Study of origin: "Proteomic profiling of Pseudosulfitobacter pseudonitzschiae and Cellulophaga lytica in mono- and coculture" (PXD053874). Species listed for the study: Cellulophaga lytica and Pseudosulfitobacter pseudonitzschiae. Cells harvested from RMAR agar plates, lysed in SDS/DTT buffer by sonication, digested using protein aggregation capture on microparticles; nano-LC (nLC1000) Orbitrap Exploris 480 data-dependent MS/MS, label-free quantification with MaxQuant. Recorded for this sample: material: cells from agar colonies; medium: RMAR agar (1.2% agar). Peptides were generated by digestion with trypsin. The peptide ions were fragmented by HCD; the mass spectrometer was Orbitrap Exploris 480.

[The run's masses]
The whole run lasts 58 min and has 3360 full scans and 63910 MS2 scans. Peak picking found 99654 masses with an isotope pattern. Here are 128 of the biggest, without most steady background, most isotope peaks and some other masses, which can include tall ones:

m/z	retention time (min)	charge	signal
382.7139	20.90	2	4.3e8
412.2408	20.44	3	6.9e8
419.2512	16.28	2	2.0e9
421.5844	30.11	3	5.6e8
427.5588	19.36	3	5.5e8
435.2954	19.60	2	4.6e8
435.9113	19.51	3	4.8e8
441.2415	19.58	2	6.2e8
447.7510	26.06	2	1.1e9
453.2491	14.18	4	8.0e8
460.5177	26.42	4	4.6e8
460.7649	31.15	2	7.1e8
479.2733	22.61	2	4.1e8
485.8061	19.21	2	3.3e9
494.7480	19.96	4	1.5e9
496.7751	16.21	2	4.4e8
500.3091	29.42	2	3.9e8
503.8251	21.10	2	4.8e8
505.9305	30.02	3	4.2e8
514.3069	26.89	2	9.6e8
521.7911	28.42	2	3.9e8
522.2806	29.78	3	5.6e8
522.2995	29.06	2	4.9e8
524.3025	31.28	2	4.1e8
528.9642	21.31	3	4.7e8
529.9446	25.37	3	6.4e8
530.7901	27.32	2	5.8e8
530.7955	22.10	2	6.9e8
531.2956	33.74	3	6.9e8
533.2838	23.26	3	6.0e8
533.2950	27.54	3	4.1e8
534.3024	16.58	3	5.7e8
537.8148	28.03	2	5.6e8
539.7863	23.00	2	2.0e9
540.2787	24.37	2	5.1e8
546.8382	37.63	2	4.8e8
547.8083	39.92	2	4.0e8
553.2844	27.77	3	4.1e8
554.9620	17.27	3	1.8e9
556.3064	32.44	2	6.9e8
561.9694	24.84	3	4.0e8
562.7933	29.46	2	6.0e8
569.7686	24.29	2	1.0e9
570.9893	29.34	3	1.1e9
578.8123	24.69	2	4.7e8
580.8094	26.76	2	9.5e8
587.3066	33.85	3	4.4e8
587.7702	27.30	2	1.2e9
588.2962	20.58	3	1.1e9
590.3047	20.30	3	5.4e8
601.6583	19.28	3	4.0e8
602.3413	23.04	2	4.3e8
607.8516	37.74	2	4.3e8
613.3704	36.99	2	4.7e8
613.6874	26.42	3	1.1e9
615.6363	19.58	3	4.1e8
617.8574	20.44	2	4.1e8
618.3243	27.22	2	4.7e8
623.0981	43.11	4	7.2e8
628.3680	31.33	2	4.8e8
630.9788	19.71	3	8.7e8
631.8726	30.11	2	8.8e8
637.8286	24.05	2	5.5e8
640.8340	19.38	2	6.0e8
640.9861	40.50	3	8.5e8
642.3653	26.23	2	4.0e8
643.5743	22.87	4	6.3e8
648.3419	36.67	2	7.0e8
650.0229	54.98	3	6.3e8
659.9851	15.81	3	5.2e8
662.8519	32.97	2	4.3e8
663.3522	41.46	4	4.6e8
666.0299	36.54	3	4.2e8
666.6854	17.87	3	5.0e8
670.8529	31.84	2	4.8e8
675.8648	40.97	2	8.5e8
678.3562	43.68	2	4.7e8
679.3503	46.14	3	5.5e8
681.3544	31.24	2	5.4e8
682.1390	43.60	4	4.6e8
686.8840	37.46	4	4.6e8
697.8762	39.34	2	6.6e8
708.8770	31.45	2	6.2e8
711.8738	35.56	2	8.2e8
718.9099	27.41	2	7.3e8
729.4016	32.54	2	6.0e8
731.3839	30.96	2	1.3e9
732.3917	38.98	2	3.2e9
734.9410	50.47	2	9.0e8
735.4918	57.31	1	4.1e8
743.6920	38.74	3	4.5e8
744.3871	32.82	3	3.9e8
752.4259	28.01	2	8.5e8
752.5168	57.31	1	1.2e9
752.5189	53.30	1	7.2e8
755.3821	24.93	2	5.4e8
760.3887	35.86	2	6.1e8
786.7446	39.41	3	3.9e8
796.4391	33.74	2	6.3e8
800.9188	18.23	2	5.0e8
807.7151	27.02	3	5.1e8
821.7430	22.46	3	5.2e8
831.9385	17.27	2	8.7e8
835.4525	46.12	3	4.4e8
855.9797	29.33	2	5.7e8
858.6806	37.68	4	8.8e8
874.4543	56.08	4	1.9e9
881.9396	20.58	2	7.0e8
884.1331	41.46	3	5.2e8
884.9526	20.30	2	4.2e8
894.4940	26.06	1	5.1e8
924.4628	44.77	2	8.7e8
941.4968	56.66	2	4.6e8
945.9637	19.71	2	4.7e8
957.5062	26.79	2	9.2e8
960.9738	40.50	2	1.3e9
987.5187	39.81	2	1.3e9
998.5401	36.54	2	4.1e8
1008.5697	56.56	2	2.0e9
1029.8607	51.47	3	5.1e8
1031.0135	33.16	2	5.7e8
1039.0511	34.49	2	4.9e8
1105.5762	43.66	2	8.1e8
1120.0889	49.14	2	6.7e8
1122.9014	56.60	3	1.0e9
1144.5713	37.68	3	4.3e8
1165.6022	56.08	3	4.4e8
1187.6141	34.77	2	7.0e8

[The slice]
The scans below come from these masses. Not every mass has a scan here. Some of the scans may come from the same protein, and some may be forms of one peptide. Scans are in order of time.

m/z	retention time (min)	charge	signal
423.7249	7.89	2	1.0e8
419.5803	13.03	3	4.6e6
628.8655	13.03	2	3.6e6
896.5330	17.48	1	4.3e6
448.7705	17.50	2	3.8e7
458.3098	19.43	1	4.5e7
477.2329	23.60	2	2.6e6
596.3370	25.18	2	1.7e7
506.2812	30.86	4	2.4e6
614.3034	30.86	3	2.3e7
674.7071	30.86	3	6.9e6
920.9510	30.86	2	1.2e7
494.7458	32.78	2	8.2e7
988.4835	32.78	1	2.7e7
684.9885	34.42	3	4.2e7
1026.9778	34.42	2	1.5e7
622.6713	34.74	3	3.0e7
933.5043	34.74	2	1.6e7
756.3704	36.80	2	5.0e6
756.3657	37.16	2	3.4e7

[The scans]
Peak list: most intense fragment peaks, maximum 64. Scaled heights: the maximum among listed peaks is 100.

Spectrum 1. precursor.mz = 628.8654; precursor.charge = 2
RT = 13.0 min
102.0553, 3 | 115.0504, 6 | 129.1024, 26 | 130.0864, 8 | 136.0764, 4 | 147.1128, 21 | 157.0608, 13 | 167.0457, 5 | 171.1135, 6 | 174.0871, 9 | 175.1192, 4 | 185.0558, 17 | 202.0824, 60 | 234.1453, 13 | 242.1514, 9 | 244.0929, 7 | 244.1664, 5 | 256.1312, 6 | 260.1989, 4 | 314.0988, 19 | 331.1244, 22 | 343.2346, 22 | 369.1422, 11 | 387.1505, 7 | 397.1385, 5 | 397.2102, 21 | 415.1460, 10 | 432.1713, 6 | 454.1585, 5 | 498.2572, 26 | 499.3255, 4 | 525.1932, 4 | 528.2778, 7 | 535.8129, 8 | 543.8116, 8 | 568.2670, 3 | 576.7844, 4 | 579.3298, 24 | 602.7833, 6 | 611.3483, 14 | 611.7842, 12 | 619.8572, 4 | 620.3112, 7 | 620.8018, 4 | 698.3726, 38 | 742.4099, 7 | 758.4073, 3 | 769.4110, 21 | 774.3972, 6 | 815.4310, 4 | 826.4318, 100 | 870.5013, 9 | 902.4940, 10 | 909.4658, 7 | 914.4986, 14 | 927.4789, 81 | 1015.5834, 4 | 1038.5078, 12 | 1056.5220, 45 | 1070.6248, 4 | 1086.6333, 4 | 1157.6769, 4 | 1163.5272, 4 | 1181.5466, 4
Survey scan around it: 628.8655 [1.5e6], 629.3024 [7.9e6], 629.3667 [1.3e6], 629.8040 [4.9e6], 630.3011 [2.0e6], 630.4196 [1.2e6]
Interpreted peaks: 147.1128 y1 +K, 343.2346 y3 +PV, 499.3255 y5 +GV, 742.4099 y7 +QD, 870.5013 y8 +K, 1070.6248 y10 +SL, 535.8129 y10^2, 579.3298 y11^2 +S, 758.4073 b7, 815.4310 b8 +G, 914.4986 b9 +V, 129.1024 y1-18, 130.0864 y1-17, 256.1312 b3-18, 619.8572 precursor-18^2
Proposed sequence: VSSLKQDGVPVK - 0.99
Another precursor seems to contribute: SNETGASLTYSK/2 at m/z 629.30, with 202.0824 b2, 234.1453 y2, 331.1244 b3, 397.2102 y3, 432.1713 b4, 498.2572 y4, 698.3726 y6, 769.4110 y7, 826.4318 y8, 927.4789 y9, 1056.5220 y10

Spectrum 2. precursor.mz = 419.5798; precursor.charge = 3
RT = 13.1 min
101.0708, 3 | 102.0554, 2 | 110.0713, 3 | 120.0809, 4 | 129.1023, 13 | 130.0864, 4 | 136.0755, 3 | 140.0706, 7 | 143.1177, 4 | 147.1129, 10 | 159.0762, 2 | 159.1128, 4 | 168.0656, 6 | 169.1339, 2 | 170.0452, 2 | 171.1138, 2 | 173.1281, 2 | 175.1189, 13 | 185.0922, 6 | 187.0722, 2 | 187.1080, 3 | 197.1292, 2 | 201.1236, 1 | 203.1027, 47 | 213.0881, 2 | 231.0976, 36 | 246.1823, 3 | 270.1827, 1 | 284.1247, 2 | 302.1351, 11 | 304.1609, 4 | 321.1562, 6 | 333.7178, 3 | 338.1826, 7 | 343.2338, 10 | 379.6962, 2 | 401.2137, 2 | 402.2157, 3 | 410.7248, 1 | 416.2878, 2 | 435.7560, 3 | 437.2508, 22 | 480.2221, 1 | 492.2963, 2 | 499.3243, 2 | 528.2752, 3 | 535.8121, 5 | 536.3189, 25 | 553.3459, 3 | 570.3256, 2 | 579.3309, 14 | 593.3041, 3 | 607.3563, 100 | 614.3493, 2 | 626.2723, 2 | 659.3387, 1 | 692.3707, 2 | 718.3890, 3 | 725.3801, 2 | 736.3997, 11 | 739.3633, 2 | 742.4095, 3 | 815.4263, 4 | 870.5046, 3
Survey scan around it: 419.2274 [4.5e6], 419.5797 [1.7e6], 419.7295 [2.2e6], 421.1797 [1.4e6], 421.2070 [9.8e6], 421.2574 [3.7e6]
The same neutral mass as scan 1, in a different charge state and at about the same time. Shared peaks include that scan's b8, y1, y3, y5, y7, y8, y10^2 and y11^2.
Interpreted peaks: 147.1129 y1 +K, 246.1823 y2 +V, 343.2338 y3 +P, 499.3243 y5 +GV, 614.3493 y6 +D, 742.4095 y7 +Q, 870.5046 y8 +K, 435.7560 y8^2, 492.2963 y9^2 +L, 535.8121 y10^2 +S, 579.3309 y11^2 +S, 187.1080 b2 +VS, 815.4263 b8, 129.1023 y1-18, 130.0864 y1-17, 725.3801 y7-17, 570.3256 y11-18^2, 159.1128 a2, 101.0708 imm(Q)
Proposed sequence: VSSLKQDGVPVK - 0.99

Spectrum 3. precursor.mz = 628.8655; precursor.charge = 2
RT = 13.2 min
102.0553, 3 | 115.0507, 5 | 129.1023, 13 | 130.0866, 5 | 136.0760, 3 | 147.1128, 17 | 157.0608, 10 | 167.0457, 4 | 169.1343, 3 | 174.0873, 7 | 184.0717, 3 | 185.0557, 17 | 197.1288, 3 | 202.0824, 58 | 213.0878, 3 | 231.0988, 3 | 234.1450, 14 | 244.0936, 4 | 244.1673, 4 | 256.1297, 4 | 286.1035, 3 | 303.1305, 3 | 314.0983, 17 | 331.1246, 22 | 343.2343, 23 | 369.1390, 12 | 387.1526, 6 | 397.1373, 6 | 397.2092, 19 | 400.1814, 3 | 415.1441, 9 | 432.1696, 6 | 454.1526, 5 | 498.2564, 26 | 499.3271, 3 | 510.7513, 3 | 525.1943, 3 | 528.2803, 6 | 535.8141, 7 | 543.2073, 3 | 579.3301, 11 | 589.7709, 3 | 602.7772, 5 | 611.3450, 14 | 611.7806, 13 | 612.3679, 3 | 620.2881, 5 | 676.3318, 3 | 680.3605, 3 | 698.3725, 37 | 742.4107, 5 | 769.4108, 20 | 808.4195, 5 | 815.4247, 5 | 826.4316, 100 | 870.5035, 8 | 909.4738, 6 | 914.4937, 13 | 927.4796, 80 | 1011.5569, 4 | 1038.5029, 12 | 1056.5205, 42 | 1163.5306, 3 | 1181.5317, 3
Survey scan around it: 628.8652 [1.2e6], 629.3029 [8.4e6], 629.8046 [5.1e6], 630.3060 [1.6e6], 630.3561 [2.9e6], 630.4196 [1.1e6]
The same precursor as scan 1 and at about the same time. Shared peaks include scan 1's b9, y1, y3, y5, y7, y8, y10^2 and y11^2.
Interpreted peaks: 147.1128 y1 +K, 343.2343 y3 +PV, 499.3271 y5 +GV, 742.4107 y7 +QD, 870.5035 y8 +K, 535.8141 y10^2 +SL, 579.3301 y11^2 +S, 815.4247 b8, 914.4937 b9 +V, 1011.5569 b10 +P, 129.1023 y1-18, 130.0866 y1-17, 256.1297 b3-18
Proposed sequence: VSSLKQDGVPVK - 0.90
Another precursor seems to contribute: SNETGASLTYSK/2 at m/z 629.30, with 202.0824 b2, 234.1450 y2, 331.1246 b3, 397.2092 y3, 432.1696 b4, 498.2564 y4, 698.3725 y6, 769.4108 y7, 826.4316 y8, 927.4796 y9, 1056.5205 y10

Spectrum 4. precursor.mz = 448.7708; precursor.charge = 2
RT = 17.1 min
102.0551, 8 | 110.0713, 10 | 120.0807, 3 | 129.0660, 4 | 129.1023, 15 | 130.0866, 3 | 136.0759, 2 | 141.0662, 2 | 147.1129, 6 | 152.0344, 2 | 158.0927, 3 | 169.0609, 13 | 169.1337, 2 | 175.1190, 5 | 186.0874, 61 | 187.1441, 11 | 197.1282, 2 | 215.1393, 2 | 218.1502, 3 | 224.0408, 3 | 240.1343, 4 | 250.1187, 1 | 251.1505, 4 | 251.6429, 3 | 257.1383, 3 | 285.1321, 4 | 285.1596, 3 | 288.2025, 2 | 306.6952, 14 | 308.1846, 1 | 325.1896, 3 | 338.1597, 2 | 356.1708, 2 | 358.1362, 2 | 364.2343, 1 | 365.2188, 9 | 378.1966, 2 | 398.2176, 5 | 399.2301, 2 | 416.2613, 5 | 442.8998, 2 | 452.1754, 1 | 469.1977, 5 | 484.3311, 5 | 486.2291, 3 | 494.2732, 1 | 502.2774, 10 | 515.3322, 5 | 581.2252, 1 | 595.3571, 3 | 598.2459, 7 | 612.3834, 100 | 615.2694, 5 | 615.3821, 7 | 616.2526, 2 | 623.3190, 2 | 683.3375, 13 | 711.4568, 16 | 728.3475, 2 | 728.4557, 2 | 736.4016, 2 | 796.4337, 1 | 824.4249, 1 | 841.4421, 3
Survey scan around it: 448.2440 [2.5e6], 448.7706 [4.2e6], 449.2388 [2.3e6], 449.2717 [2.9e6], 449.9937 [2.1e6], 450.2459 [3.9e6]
Interpreted peaks: 175.1190 y1 +R, 288.2025 y2 +I, 416.2613 y3 +Q, 515.3322 y4 +V, 612.3834 y5 +P, 306.6952 y5^2, 711.4568 y6 +V, 186.0874 b2 +GQ, 285.1596 b3 +V, 595.3571 y5-17, 169.0609 b2-17, 158.0927 a2, 169.1337 internal VP-28, 197.1282 internal VP, 325.1896 internal QVP
Proposed sequence: GQVPVQIR - 0.99
Another precursor seems to contribute: KENNEIIHFAK/3 at m/z 448.24, with 147.1129 y1, 218.1502 y2, 365.2188 y3, 486.2291 b4, 502.2774 y4, 615.2694 b5, 841.4421 b7

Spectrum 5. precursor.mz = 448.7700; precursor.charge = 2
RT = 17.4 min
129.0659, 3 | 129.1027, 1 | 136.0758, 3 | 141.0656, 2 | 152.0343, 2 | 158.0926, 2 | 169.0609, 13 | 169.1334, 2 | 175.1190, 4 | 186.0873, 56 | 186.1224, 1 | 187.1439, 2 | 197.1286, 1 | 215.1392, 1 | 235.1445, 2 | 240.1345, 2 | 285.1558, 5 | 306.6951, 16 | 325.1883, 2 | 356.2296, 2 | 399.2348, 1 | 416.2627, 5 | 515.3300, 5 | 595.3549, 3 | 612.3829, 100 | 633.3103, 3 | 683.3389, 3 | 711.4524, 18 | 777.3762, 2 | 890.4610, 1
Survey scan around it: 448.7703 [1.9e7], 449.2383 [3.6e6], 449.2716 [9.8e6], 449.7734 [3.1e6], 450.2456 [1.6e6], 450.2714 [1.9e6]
The same precursor as scan 4 and at about the same time. The peaks in common include that scan's b2, b3, y1, y3, y4, y5, y5^2 and y6.
Interpreted peaks: 175.1190 y1 +R, 416.2627 y3 +QI, 515.3300 y4 +V, 612.3829 y5 +P, 306.6951 y5^2, 711.4524 y6 +V, 356.2296 y6^2, 186.0873 b2 +GQ, 285.1558 b3 +V, 399.2348 y3-17, 595.3549 y5-17, 169.0609 b2-17, 158.0926 a2, 169.1334 internal VP-28, 197.1286 internal VP, 325.1883 internal QVP
Proposed sequence: GQVPVQIR - 0.99

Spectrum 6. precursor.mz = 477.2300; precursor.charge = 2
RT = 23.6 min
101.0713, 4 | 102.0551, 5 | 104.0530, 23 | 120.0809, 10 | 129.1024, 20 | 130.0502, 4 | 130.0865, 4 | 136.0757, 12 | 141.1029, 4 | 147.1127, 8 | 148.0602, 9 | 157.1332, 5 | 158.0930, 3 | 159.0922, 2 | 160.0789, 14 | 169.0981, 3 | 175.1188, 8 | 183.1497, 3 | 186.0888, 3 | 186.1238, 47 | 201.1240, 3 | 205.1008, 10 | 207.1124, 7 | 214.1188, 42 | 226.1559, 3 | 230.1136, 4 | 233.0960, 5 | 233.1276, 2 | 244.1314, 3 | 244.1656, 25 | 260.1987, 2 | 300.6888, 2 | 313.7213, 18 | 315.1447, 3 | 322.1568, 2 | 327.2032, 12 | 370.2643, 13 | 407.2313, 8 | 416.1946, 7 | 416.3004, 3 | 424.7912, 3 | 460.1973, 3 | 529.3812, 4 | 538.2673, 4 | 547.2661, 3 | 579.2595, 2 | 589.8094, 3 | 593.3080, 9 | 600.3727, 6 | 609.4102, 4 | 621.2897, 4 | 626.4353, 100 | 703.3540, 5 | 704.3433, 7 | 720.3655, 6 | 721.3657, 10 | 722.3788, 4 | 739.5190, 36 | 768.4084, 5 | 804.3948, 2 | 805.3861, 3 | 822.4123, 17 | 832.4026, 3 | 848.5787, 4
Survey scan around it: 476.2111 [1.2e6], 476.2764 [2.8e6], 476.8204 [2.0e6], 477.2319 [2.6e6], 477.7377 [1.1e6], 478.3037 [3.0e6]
Interpreted peaks: 147.1127 y1 +K, 244.1656 y2 +P, 407.2313 y3 +Y, 593.3080 y4 +W, 721.3657 y5 +Q, 822.4123 y6 +T, 233.0960 b2 +MT, 129.1024 y1-18, 130.0865 y1-17, 226.1559 y2-18, 704.3433 y5-17, 805.3861 y6-17, 205.1008 a2, 416.1946 internal TQW, 579.2595 internal TQWY, 101.0713 imm(Q), 104.0530 imm(M), 136.0757 imm(Y), 159.0922 imm(W)
Proposed sequence: MTQWYPK - 0.90

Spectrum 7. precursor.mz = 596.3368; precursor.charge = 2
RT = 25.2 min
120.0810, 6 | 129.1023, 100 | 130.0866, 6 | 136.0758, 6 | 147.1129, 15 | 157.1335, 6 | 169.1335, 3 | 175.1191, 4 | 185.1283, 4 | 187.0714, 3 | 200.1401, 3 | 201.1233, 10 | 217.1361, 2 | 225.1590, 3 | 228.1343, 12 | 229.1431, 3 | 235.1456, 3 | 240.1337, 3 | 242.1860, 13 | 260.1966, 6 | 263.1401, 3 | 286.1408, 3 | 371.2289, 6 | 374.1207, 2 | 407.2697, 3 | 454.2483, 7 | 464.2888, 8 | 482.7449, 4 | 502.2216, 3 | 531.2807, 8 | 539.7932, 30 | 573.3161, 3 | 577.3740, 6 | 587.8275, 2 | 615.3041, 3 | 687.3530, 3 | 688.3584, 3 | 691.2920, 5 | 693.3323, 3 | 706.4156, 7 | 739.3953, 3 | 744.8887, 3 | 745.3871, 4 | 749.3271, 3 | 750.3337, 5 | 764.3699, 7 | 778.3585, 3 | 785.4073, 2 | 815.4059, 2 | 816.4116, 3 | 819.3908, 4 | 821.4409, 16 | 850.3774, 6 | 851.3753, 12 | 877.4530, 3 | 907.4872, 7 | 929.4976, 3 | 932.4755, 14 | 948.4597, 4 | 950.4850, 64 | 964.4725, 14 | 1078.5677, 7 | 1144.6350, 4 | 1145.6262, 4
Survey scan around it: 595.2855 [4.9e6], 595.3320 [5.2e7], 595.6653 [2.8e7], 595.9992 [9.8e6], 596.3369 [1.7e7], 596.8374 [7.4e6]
Interpreted peaks: 147.1129 y1 +K, 260.1966 y2 +I, 407.2697 y3 +F, 464.2888 y4 +G, 577.3740 y5 +I, 706.4156 y6 +E, 821.4409 y7 +D, 950.4850 y8 +E, 1078.5677 y9 +K, 539.7932 y9^2, 242.1860 b2 +LK, 371.2289 b3 +E, 615.3041 b5 +DE, 785.4073 b7 +IG, 932.4755 b8 +F, 129.1023 y1-18, 130.0866 y1-17, 531.2807 y9-17^2, 225.1590 b2-17, 587.8275 precursor-17^2, 374.1207 internal EDE, 120.0810 imm(F)
Proposed sequence: LKEDEIGFIK - 0.99

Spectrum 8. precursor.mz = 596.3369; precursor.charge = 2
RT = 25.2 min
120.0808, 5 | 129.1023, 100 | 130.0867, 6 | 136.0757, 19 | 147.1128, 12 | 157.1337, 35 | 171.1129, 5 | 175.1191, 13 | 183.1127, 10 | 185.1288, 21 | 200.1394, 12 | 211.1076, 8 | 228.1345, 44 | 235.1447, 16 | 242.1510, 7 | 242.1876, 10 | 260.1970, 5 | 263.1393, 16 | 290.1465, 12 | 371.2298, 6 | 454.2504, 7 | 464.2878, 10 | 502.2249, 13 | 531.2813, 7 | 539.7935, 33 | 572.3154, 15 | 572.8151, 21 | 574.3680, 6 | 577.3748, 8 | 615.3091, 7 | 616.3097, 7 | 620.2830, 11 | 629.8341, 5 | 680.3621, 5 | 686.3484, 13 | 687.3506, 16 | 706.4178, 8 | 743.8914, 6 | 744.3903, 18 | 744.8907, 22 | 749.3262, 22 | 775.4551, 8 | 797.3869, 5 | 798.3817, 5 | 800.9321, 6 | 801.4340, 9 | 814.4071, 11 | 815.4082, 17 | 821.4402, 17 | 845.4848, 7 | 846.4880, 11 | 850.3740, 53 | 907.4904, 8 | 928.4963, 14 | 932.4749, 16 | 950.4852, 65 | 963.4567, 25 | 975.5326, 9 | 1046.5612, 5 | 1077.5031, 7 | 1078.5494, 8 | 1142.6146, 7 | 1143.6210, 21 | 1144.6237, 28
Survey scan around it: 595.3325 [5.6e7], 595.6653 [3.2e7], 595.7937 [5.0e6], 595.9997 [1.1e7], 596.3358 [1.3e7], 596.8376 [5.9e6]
Same precursor as scan 7 and at about the same time. The peaks in common include that scan's y1, y2, y4, y5, y6, y7, y8 and y9^2.
Interpreted peaks: 147.1128 y1 +K, 260.1970 y2 +I, 464.2878 y4 +GF, 577.3748 y5 +I, 706.4178 y6 +E, 821.4402 y7 +D, 950.4852 y8 +E, 539.7935 y9^2 +K, 242.1876 b2 +LK, 371.2298 b3 +E, 615.3091 b5 +DE, 932.4749 b8 +IGF, 129.1023 y1-18, 130.0867 y1-17, 531.2813 y9-17^2, 120.0808 imm(F)
Proposed sequence: LKEDEIGFIK - 0.99

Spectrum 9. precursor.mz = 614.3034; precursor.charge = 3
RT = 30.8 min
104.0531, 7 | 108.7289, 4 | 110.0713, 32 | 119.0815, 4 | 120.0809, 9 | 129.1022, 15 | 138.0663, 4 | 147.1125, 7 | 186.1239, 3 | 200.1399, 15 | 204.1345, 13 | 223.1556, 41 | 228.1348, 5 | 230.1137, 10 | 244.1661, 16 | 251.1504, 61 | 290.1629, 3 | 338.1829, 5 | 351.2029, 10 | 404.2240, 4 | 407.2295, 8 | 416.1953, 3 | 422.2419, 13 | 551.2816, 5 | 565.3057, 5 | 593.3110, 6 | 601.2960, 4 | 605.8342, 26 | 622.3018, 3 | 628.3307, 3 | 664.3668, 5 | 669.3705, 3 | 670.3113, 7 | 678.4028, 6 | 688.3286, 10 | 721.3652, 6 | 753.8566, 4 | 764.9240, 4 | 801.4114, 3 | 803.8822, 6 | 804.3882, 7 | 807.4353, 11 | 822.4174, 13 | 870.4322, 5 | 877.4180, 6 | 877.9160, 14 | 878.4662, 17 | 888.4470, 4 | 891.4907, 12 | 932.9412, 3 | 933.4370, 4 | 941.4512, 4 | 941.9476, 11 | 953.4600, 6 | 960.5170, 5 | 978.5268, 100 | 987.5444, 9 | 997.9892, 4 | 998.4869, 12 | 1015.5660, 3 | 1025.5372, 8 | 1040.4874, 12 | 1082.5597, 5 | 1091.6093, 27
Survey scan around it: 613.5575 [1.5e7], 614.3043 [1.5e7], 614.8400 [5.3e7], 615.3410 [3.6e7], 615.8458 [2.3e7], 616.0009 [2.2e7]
Against scan 6, the neutral mass is about 887.44 Da heavier. Recurring here: scan 6's y1, y2, y3, y4, y5 and y6.
Interpreted peaks: 147.1125 y1 +K, 244.1661 y2 +P, 407.2295 y3 +Y, 593.3110 y4 +W, 721.3652 y5 +Q, 822.4174 y6 +T, 953.4600 y7 +M, 1040.4874 y8 +S, 601.2960 b6, 688.3286 b7 +S, 801.4114 b8 +L, 888.4470 b9 +S, 129.1022 y1-18, 670.3113 b7-18, 870.4322 b9-18, 104.0531 imm(M)
Proposed sequence: NSKDGVSLSMTQWYPK - 0.99
Another precursor seems to contribute: HLSGGILEAFGK/2 at m/z 614.84, with 204.1345 y2, 251.1504 b2, 338.1829 b3, 351.2029 y3, 422.2419 y4, 551.2816 y5, 664.3668 y6, 807.4353 b8, 891.4907 y9, 978.5268 y10, 1025.5372 b10, 1082.5597 b11, 1091.6093 y11

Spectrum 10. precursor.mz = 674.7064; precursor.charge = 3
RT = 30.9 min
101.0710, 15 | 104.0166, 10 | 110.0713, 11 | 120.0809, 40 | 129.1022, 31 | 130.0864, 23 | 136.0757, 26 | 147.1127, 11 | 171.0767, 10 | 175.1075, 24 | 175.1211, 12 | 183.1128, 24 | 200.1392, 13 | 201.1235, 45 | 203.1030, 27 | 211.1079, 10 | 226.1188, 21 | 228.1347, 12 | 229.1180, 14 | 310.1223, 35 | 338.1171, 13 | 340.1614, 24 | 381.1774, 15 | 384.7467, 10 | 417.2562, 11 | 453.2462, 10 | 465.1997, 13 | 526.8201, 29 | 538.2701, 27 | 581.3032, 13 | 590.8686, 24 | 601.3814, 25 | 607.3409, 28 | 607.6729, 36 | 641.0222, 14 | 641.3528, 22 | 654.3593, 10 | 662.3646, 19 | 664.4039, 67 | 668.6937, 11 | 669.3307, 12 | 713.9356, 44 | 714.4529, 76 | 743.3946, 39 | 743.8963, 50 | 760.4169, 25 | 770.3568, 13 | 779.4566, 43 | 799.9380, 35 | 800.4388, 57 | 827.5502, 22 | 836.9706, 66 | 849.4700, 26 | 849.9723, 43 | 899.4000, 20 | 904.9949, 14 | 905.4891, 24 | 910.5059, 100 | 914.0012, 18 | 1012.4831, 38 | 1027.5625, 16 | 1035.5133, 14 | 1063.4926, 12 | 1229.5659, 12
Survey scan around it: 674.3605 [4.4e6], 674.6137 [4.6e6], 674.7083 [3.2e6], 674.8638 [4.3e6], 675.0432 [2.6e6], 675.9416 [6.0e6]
Interpreted peaks: 175.1211 y1 +R, 384.7467 y6^2, 526.8201 y9^2 +GQV, 590.8686 y10^2 +K, 664.4039 y11^2 +F, 713.9356 y12^2 +V, 779.4566 y13^2 +M, 836.9706 y14^2 +D, 910.5059 y15^2 +F, 607.3409 y15^3, 641.0222 y16^3 +T, 203.1030 b2 +TT, 465.1997 b4 +FD, 175.1075 a2, 101.0710 imm(Q), 120.0809 imm(F), 607.6729 y15^3 iso1, 641.3528 y16^3 iso1
Proposed sequence: TTFDMVFKGQVPVQIRR - 0.99

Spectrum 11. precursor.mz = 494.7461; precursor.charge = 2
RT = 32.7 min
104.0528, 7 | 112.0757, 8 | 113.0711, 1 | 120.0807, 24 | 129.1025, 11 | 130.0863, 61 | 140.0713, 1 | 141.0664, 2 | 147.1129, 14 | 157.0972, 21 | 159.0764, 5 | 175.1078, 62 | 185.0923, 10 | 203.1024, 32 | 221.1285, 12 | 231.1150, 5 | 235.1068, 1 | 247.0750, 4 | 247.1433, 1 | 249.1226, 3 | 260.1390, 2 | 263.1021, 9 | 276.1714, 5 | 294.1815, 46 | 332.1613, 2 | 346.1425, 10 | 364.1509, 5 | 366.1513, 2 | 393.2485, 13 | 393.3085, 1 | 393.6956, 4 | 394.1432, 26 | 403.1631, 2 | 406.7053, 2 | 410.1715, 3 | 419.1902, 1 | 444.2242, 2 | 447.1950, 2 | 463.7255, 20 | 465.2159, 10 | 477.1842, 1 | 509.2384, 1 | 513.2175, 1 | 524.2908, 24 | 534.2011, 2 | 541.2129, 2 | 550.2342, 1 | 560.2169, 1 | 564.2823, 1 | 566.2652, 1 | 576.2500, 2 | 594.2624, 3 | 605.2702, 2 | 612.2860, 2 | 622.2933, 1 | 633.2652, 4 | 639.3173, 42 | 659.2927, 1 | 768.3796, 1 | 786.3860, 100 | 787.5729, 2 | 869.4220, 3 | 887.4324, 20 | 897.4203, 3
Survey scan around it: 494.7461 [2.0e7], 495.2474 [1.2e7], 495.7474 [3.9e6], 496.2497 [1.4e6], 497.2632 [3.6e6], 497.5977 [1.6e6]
Interpreted peaks: 147.1129 y1 +K, 294.1815 y2 +F, 393.2485 y3 +V, 524.2908 y4 +M, 639.3173 y5 +D, 786.3860 y6 +F, 393.6956 y6^2, 887.4324 y7 +T, 444.2242 y7^2, 203.1024 b2 +TT, 129.1025 y1-18, 130.0863 y1-17, 276.1714 y2-18, 622.2933 y5-17, 768.3796 y6-18, 869.4220 y7-18, 185.0923 b2-18, 332.1613 b3-18, 175.1078 a2, 221.1285 internal TF-28, 231.1150 internal MV, 235.1068 internal FD-28, 247.0750 internal DM, 247.1433 internal VF, 249.1226 internal TF, 263.1021 internal FD, 346.1425 internal DMV, 364.1509 internal TFD, 394.1432 internal FDM, 104.0528 imm(M), 120.0807 imm(F)
Proposed sequence: TTFDMVFK - 0.99

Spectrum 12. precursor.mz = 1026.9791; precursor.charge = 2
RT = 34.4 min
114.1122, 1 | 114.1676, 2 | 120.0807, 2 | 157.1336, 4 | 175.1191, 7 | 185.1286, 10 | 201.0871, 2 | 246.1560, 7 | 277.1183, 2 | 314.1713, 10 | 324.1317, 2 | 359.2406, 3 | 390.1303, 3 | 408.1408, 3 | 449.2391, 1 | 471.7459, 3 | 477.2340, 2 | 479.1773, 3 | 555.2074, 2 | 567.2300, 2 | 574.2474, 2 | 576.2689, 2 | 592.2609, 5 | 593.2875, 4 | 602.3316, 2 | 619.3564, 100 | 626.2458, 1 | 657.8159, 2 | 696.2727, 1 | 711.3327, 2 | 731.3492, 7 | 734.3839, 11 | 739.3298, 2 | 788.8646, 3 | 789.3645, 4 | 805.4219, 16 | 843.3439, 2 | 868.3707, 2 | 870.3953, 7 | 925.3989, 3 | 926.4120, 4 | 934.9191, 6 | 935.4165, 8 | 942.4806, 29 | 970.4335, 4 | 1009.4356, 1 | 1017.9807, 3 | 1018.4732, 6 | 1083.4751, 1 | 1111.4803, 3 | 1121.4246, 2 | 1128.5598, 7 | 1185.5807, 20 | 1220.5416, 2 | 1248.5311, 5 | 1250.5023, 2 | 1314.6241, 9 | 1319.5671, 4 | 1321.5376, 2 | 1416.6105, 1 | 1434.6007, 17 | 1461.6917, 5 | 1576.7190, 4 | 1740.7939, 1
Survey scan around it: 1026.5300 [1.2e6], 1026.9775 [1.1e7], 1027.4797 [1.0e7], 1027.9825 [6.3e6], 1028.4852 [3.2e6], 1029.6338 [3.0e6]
Interpreted peaks: 175.1191 y1 +R, 246.1560 y2 +A, 359.2406 y3 +I, 619.3564 y5 +PY, 734.3839 y6 +D, 805.4219 y7 +A, 942.4806 y8 +H, 471.7459 y8^2, 1128.5598 y9 +W, 1185.5807 y10 +G, 1314.6241 y11 +E, 657.8159 y11^2, 1461.6917 y12 +F, 731.3492 y12^2, 1576.7190 y13 +D, 788.8646 y13^2, 870.3953 y14^2 +Y, 934.9191 y15^2 +E, 970.4335 y16^2 +A, 185.1286 b2 +LA, 314.1713 b3 +E, 477.2340 b4 +Y, 592.2609 b5 +D, 739.3298 b6 +F, 868.3707 b7 +E, 925.3989 b8 +G, 1111.4803 b9 +W, 1248.5311 b10 +H, 1319.5671 b11 +A, 1434.6007 b12 +D, 602.3316 y5-17, 574.2474 b5-18, 157.1336 a2, 449.2391 a4, 711.3327 a6, 1083.4751 a9, 1220.5416 a10, 1017.9807 precursor-18^2, 1018.4732 precursor-17^2, 201.0871 internal AE, 277.1183 internal FE, 324.1317 internal HAD, 390.1303 internal EYD-18, 408.1408 internal EYD, 479.1773 internal AEYD, 555.2074 internal EYDF, 120.0807 imm(F), 789.3645 y13^2 iso1, 935.4165 y15^2 iso1
Proposed sequence: LAEYDFEGWHADPYIAR - 0.99

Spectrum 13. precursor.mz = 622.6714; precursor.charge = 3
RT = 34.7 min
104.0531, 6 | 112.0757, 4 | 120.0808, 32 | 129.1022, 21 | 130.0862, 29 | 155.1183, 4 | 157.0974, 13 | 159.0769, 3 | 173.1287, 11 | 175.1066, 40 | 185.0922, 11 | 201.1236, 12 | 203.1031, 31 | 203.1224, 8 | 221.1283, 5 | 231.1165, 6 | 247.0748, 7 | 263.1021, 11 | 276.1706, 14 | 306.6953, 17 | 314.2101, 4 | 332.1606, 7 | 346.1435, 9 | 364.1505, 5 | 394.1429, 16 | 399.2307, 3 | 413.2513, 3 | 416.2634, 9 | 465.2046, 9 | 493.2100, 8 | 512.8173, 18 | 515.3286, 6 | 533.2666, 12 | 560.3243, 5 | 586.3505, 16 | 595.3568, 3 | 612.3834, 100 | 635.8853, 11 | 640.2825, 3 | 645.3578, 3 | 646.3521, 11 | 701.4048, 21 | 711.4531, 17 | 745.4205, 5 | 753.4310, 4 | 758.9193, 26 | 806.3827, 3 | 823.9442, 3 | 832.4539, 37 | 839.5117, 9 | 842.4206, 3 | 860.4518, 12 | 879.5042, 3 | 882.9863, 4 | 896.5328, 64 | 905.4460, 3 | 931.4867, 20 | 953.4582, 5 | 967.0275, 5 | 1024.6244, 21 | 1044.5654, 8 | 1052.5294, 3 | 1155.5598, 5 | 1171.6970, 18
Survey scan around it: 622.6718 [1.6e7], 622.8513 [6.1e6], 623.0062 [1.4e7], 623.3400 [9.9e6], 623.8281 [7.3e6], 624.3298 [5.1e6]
Relative to scan 10, this peptide measures about 156.11 Da lighter. Recurring here: that scan's b2. Moved by the same mass, divided by the ion's charge: that scan's y6^2 to 306.6953 (y5^2 here), y10^2 to 512.8173 (y9^2 here), y11^2 to 586.3505 (y10^2 here), y12^2 to 635.8853 (y11^2 here), y13^2 to 701.4048 (y12^2 here).
Interpreted peaks: 416.2634 y3 +QIR, 515.3286 y4 +V, 612.3834 y5 +P, 306.6953 y5^2, 711.4531 y6 +V, 839.5117 y7 +Q, 896.5328 y8 +G, 1024.6244 y9 +K, 512.8173 y9^2, 1171.6970 y10 +F, 586.3505 y10^2, 635.8853 y11^2 +V, 701.4048 y12^2 +M, 758.9193 y13^2 +D, 832.4539 y14^2 +F, 882.9863 y15^2 +T, 203.1031 b2 +TT, 1155.5598 b10, 595.3568 y5-17, 879.5042 y8-17, 823.9442 y14-17^2, 185.0922 b2-18, 332.1606 b3-18, 175.1066 a2, 203.1224 internal MV-28, 231.1165 internal MV, 247.0748 internal DM, 263.1021 internal FD, 276.1706 internal FK, 346.1435 internal DMV, 364.1505 internal TFD, 394.1429 internal FDM, 413.2513 internal KGQV, 493.2100 internal FDMV, 104.0531 imm(M), 120.0808 imm(F)
Proposed sequence: TTFDMVFKGQVPVQIR - 0.99

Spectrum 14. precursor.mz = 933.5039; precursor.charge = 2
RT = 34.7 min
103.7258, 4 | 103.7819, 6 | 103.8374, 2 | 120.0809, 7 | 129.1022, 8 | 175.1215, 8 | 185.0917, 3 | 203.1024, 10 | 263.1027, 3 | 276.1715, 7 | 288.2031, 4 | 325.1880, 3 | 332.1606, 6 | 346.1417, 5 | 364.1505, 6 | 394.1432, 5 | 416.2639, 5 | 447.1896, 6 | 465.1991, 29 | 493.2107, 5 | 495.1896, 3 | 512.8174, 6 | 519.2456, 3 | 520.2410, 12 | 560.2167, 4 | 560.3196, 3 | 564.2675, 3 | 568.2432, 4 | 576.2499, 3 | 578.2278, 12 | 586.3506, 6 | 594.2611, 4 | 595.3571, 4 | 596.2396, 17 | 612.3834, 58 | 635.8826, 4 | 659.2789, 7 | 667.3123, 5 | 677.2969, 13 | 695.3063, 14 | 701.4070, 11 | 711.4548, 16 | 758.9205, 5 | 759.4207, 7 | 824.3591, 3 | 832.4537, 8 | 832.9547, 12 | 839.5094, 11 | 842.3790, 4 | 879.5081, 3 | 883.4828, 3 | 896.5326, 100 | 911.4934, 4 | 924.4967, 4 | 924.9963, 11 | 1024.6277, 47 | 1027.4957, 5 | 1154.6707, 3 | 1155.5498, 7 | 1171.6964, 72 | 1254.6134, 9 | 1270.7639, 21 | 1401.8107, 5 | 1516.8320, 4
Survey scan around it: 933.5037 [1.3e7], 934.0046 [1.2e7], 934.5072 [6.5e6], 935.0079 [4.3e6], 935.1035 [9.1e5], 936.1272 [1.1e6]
The same neutral mass as scan 13, in a different charge state and at about the same time. Recurring here: scan 13's y9, y9^2, y10, y10^2, y11^2, y12^2, y13^2 and y14^2.
Interpreted peaks: 175.1215 y1 +R, 288.2031 y2 +I, 416.2639 y3 +Q, 612.3834 y5 +PV, 711.4548 y6 +V, 839.5094 y7 +Q, 896.5326 y8 +G, 1024.6277 y9 +K, 512.8174 y9^2, 1171.6964 y10 +F, 586.3506 y10^2, 1270.7639 y11 +V, 635.8826 y11^2, 1401.8107 y12 +M, 701.4070 y12^2, 1516.8320 y13 +D, 758.9205 y13^2, 832.4537 y14^2 +F, 203.1024 b2 +TT, 465.1991 b4 +FD, 596.2396 b5 +M, 695.3063 b6 +V, 842.3790 b7 +F, 1027.4957 b9 +KG, 1155.5498 b10 +Q, 1254.6134 b11 +V, 595.3571 y5-17, 879.5081 y8-17, 1154.6707 y10-17, 185.0917 b2-18, 332.1606 b3-18, 447.1896 b4-18, 578.2278 b5-18, 677.2969 b6-18, 824.3591 b7-18, 568.2432 a5, 667.3123 a6, 924.4967 precursor-18^2, 924.9963 precursor-17^2, 263.1027 internal FD, 276.1715 internal FK, 325.1880 internal QVP, 346.1417 internal DMV, 364.1505 internal TFD, 394.1432 internal FDM, 493.2107 internal FDMV, 495.1896 internal TFDM, 120.0809 imm(F), 759.4207 y13^2 iso1, 832.9547 y14^2 iso1
Proposed sequence: TTFDMVFKGQVPVQIR - 0.99

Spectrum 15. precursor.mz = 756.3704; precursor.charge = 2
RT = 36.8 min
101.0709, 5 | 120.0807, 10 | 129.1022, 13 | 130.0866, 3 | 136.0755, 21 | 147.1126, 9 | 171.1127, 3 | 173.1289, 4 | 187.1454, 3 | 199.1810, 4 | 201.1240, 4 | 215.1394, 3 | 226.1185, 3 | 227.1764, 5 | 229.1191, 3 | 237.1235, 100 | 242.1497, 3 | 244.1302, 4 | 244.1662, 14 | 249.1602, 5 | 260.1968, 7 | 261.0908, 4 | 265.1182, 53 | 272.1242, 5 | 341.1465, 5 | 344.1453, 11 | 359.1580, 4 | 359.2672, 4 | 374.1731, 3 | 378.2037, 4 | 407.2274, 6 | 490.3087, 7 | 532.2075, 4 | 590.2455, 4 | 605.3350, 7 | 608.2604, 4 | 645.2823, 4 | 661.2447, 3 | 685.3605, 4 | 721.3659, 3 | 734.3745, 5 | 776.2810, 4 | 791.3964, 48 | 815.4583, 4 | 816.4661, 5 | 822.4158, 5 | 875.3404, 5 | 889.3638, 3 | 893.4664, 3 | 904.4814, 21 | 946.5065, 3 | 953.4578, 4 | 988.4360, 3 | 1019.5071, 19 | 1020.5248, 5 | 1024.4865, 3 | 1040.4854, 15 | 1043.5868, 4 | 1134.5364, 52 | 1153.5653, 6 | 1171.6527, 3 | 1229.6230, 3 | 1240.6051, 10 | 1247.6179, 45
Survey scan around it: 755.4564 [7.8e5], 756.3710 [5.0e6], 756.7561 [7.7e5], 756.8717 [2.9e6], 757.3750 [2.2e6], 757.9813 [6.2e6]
Against scan 9, the neutral mass is about 329.16 Da lighter. Shared peaks include scan 9's y1, y2, y3, y5, y6, y7 and y8. Shifted by that mass: that scan's b7 to 359.1580 (b4 here).
Interpreted peaks: 147.1126 y1 +K, 244.1662 y2 +P, 407.2274 y3 +Y, 721.3659 y5 +QW, 822.4158 y6 +T, 953.4578 y7 +M, 1040.4854 y8 +S, 1153.5653 y9 +L, 1240.6051 y10 +S, 272.1242 b3 +DGV, 359.1580 b4 +S, 129.1022 y1-18, 130.0866 y1-17, 341.1465 b4-18, 244.1302 a3, 101.0709 imm(Q), 136.0755 imm(Y)
Proposed sequence: DGVSLSMTQWYPK - 0.90

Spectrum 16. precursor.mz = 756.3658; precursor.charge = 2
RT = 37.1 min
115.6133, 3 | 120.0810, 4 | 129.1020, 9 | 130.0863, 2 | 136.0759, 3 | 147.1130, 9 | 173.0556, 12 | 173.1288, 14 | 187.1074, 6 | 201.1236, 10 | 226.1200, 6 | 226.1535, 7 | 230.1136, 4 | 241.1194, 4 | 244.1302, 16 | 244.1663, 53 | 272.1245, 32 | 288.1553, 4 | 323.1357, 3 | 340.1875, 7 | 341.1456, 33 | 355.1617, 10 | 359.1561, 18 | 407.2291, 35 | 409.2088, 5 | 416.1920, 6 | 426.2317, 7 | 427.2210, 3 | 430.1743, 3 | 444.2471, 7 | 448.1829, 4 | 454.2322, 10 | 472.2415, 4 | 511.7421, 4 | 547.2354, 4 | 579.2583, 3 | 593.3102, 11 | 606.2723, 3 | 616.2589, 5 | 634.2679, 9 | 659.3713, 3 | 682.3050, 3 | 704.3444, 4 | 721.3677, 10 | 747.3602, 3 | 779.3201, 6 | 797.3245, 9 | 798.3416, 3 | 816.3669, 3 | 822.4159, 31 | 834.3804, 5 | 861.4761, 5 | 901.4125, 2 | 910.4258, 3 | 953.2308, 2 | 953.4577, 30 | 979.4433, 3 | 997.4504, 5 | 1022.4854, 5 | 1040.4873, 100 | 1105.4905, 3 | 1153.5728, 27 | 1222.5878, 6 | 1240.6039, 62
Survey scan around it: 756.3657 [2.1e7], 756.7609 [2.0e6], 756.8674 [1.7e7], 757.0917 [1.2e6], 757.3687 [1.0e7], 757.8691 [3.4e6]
Same precursor as scan 15 and at about the same time. Recurring here: scan 15's y2, y3, y5, y6, y7, y8, y9 and y10.
Interpreted peaks: 147.1130 y1 +K, 244.1663 y2 +P, 407.2291 y3 +Y, 593.3102 y4 +W, 721.3677 y5 +Q, 822.4159 y6 +T, 953.4577 y7 +M, 1040.4873 y8 +S, 1153.5728 y9 +L, 1240.6039 y10 +S, 173.0556 b2 +DG, 272.1245 b3 +V, 359.1561 b4 +S, 472.2415 b5 +L, 1105.4905 b10, 129.1020 y1-18, 130.0863 y1-17, 226.1535 y2-18, 704.3444 y5-17, 1022.4854 y8-18, 511.7421 y8-18^2, 1222.5878 y10-18, 341.1456 b4-18, 454.2322 b5-18, 901.4125 b9-18, 244.1302 a3, 444.2471 a5, 747.3602 precursor-18^2, 173.1288 internal SL-28, 187.1074 internal VS, 201.1236 internal SL, 230.1136 internal TQ, 288.1553 internal SLS, 416.1920 internal TQW, 547.2354 internal MTQW, 579.2583 internal TQWY, 136.0759 imm(Y)
Proposed sequence: DGVSLSMTQWYPK - 0.99

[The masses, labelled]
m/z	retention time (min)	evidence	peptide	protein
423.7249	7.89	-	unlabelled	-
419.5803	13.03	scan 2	VSSLKQDGVPVK	Peptidase M1 membrane alanine aminopeptidase (F0RH91)
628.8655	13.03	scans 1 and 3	VSSLKQDGVPVK	Peptidase M1 membrane alanine aminopeptidase (F0RH91)
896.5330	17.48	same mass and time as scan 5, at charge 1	GQVPVQIR	Peptidase M1 membrane alanine aminopeptidase (F0RH91)
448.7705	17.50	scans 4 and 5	GQVPVQIR	Peptidase M1 membrane alanine aminopeptidase (F0RH91)
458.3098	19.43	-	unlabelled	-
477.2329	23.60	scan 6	MTQWYPK	Peptidase M1 membrane alanine aminopeptidase (F0RH91)
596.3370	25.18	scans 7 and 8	LKEDEIGFIK	Peptidase M1 membrane alanine aminopeptidase (F0RH91)
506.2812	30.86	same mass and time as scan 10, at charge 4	TTFDMVFKGQVPVQIRR	Peptidase M1 membrane alanine aminopeptidase (F0RH91)
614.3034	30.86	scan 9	NSKDGVSLSMTQWYPK	Peptidase M1 membrane alanine aminopeptidase (F0RH91)
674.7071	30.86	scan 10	TTFDMVFKGQVPVQIRR	Peptidase M1 membrane alanine aminopeptidase (F0RH91)
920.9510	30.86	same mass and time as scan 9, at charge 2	NSKDGVSLSMTQWYPK	Peptidase M1 membrane alanine aminopeptidase (F0RH91)
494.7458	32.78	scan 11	TTFDMVFK	Peptidase M1 membrane alanine aminopeptidase (F0RH91)
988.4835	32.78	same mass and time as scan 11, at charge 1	TTFDMVFK	Peptidase M1 membrane alanine aminopeptidase (F0RH91)
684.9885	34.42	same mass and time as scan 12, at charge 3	LAEYDFEGWHADPYIAR	Peptidase M1 membrane alanine aminopeptidase (F0RH91)
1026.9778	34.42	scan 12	LAEYDFEGWHADPYIAR	Peptidase M1 membrane alanine aminopeptidase (F0RH91)
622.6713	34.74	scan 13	TTFDMVFKGQVPVQIR	Peptidase M1 membrane alanine aminopeptidase (F0RH91)
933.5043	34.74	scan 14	TTFDMVFKGQVPVQIR	Peptidase M1 membrane alanine aminopeptidase (F0RH91)
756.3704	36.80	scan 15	DGVSLSMTQWYPK	Peptidase M1 membrane alanine aminopeptidase (F0RH91)
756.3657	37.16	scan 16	DGVSLSMTQWYPK	Peptidase M1 membrane alanine aminopeptidase (F0RH91)

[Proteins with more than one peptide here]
- Scans 1, 2, 3, 4, 5, 6, 7, 8, 9, 10, 11, 12, 13, 14, 15 and 16: 10 peptides of Peptidase M1 membrane alanine aminopeptidase (Celly_1304, F0RH91). These scans cover residues 106-127, 149-165 and 169-201 of its 619 residues.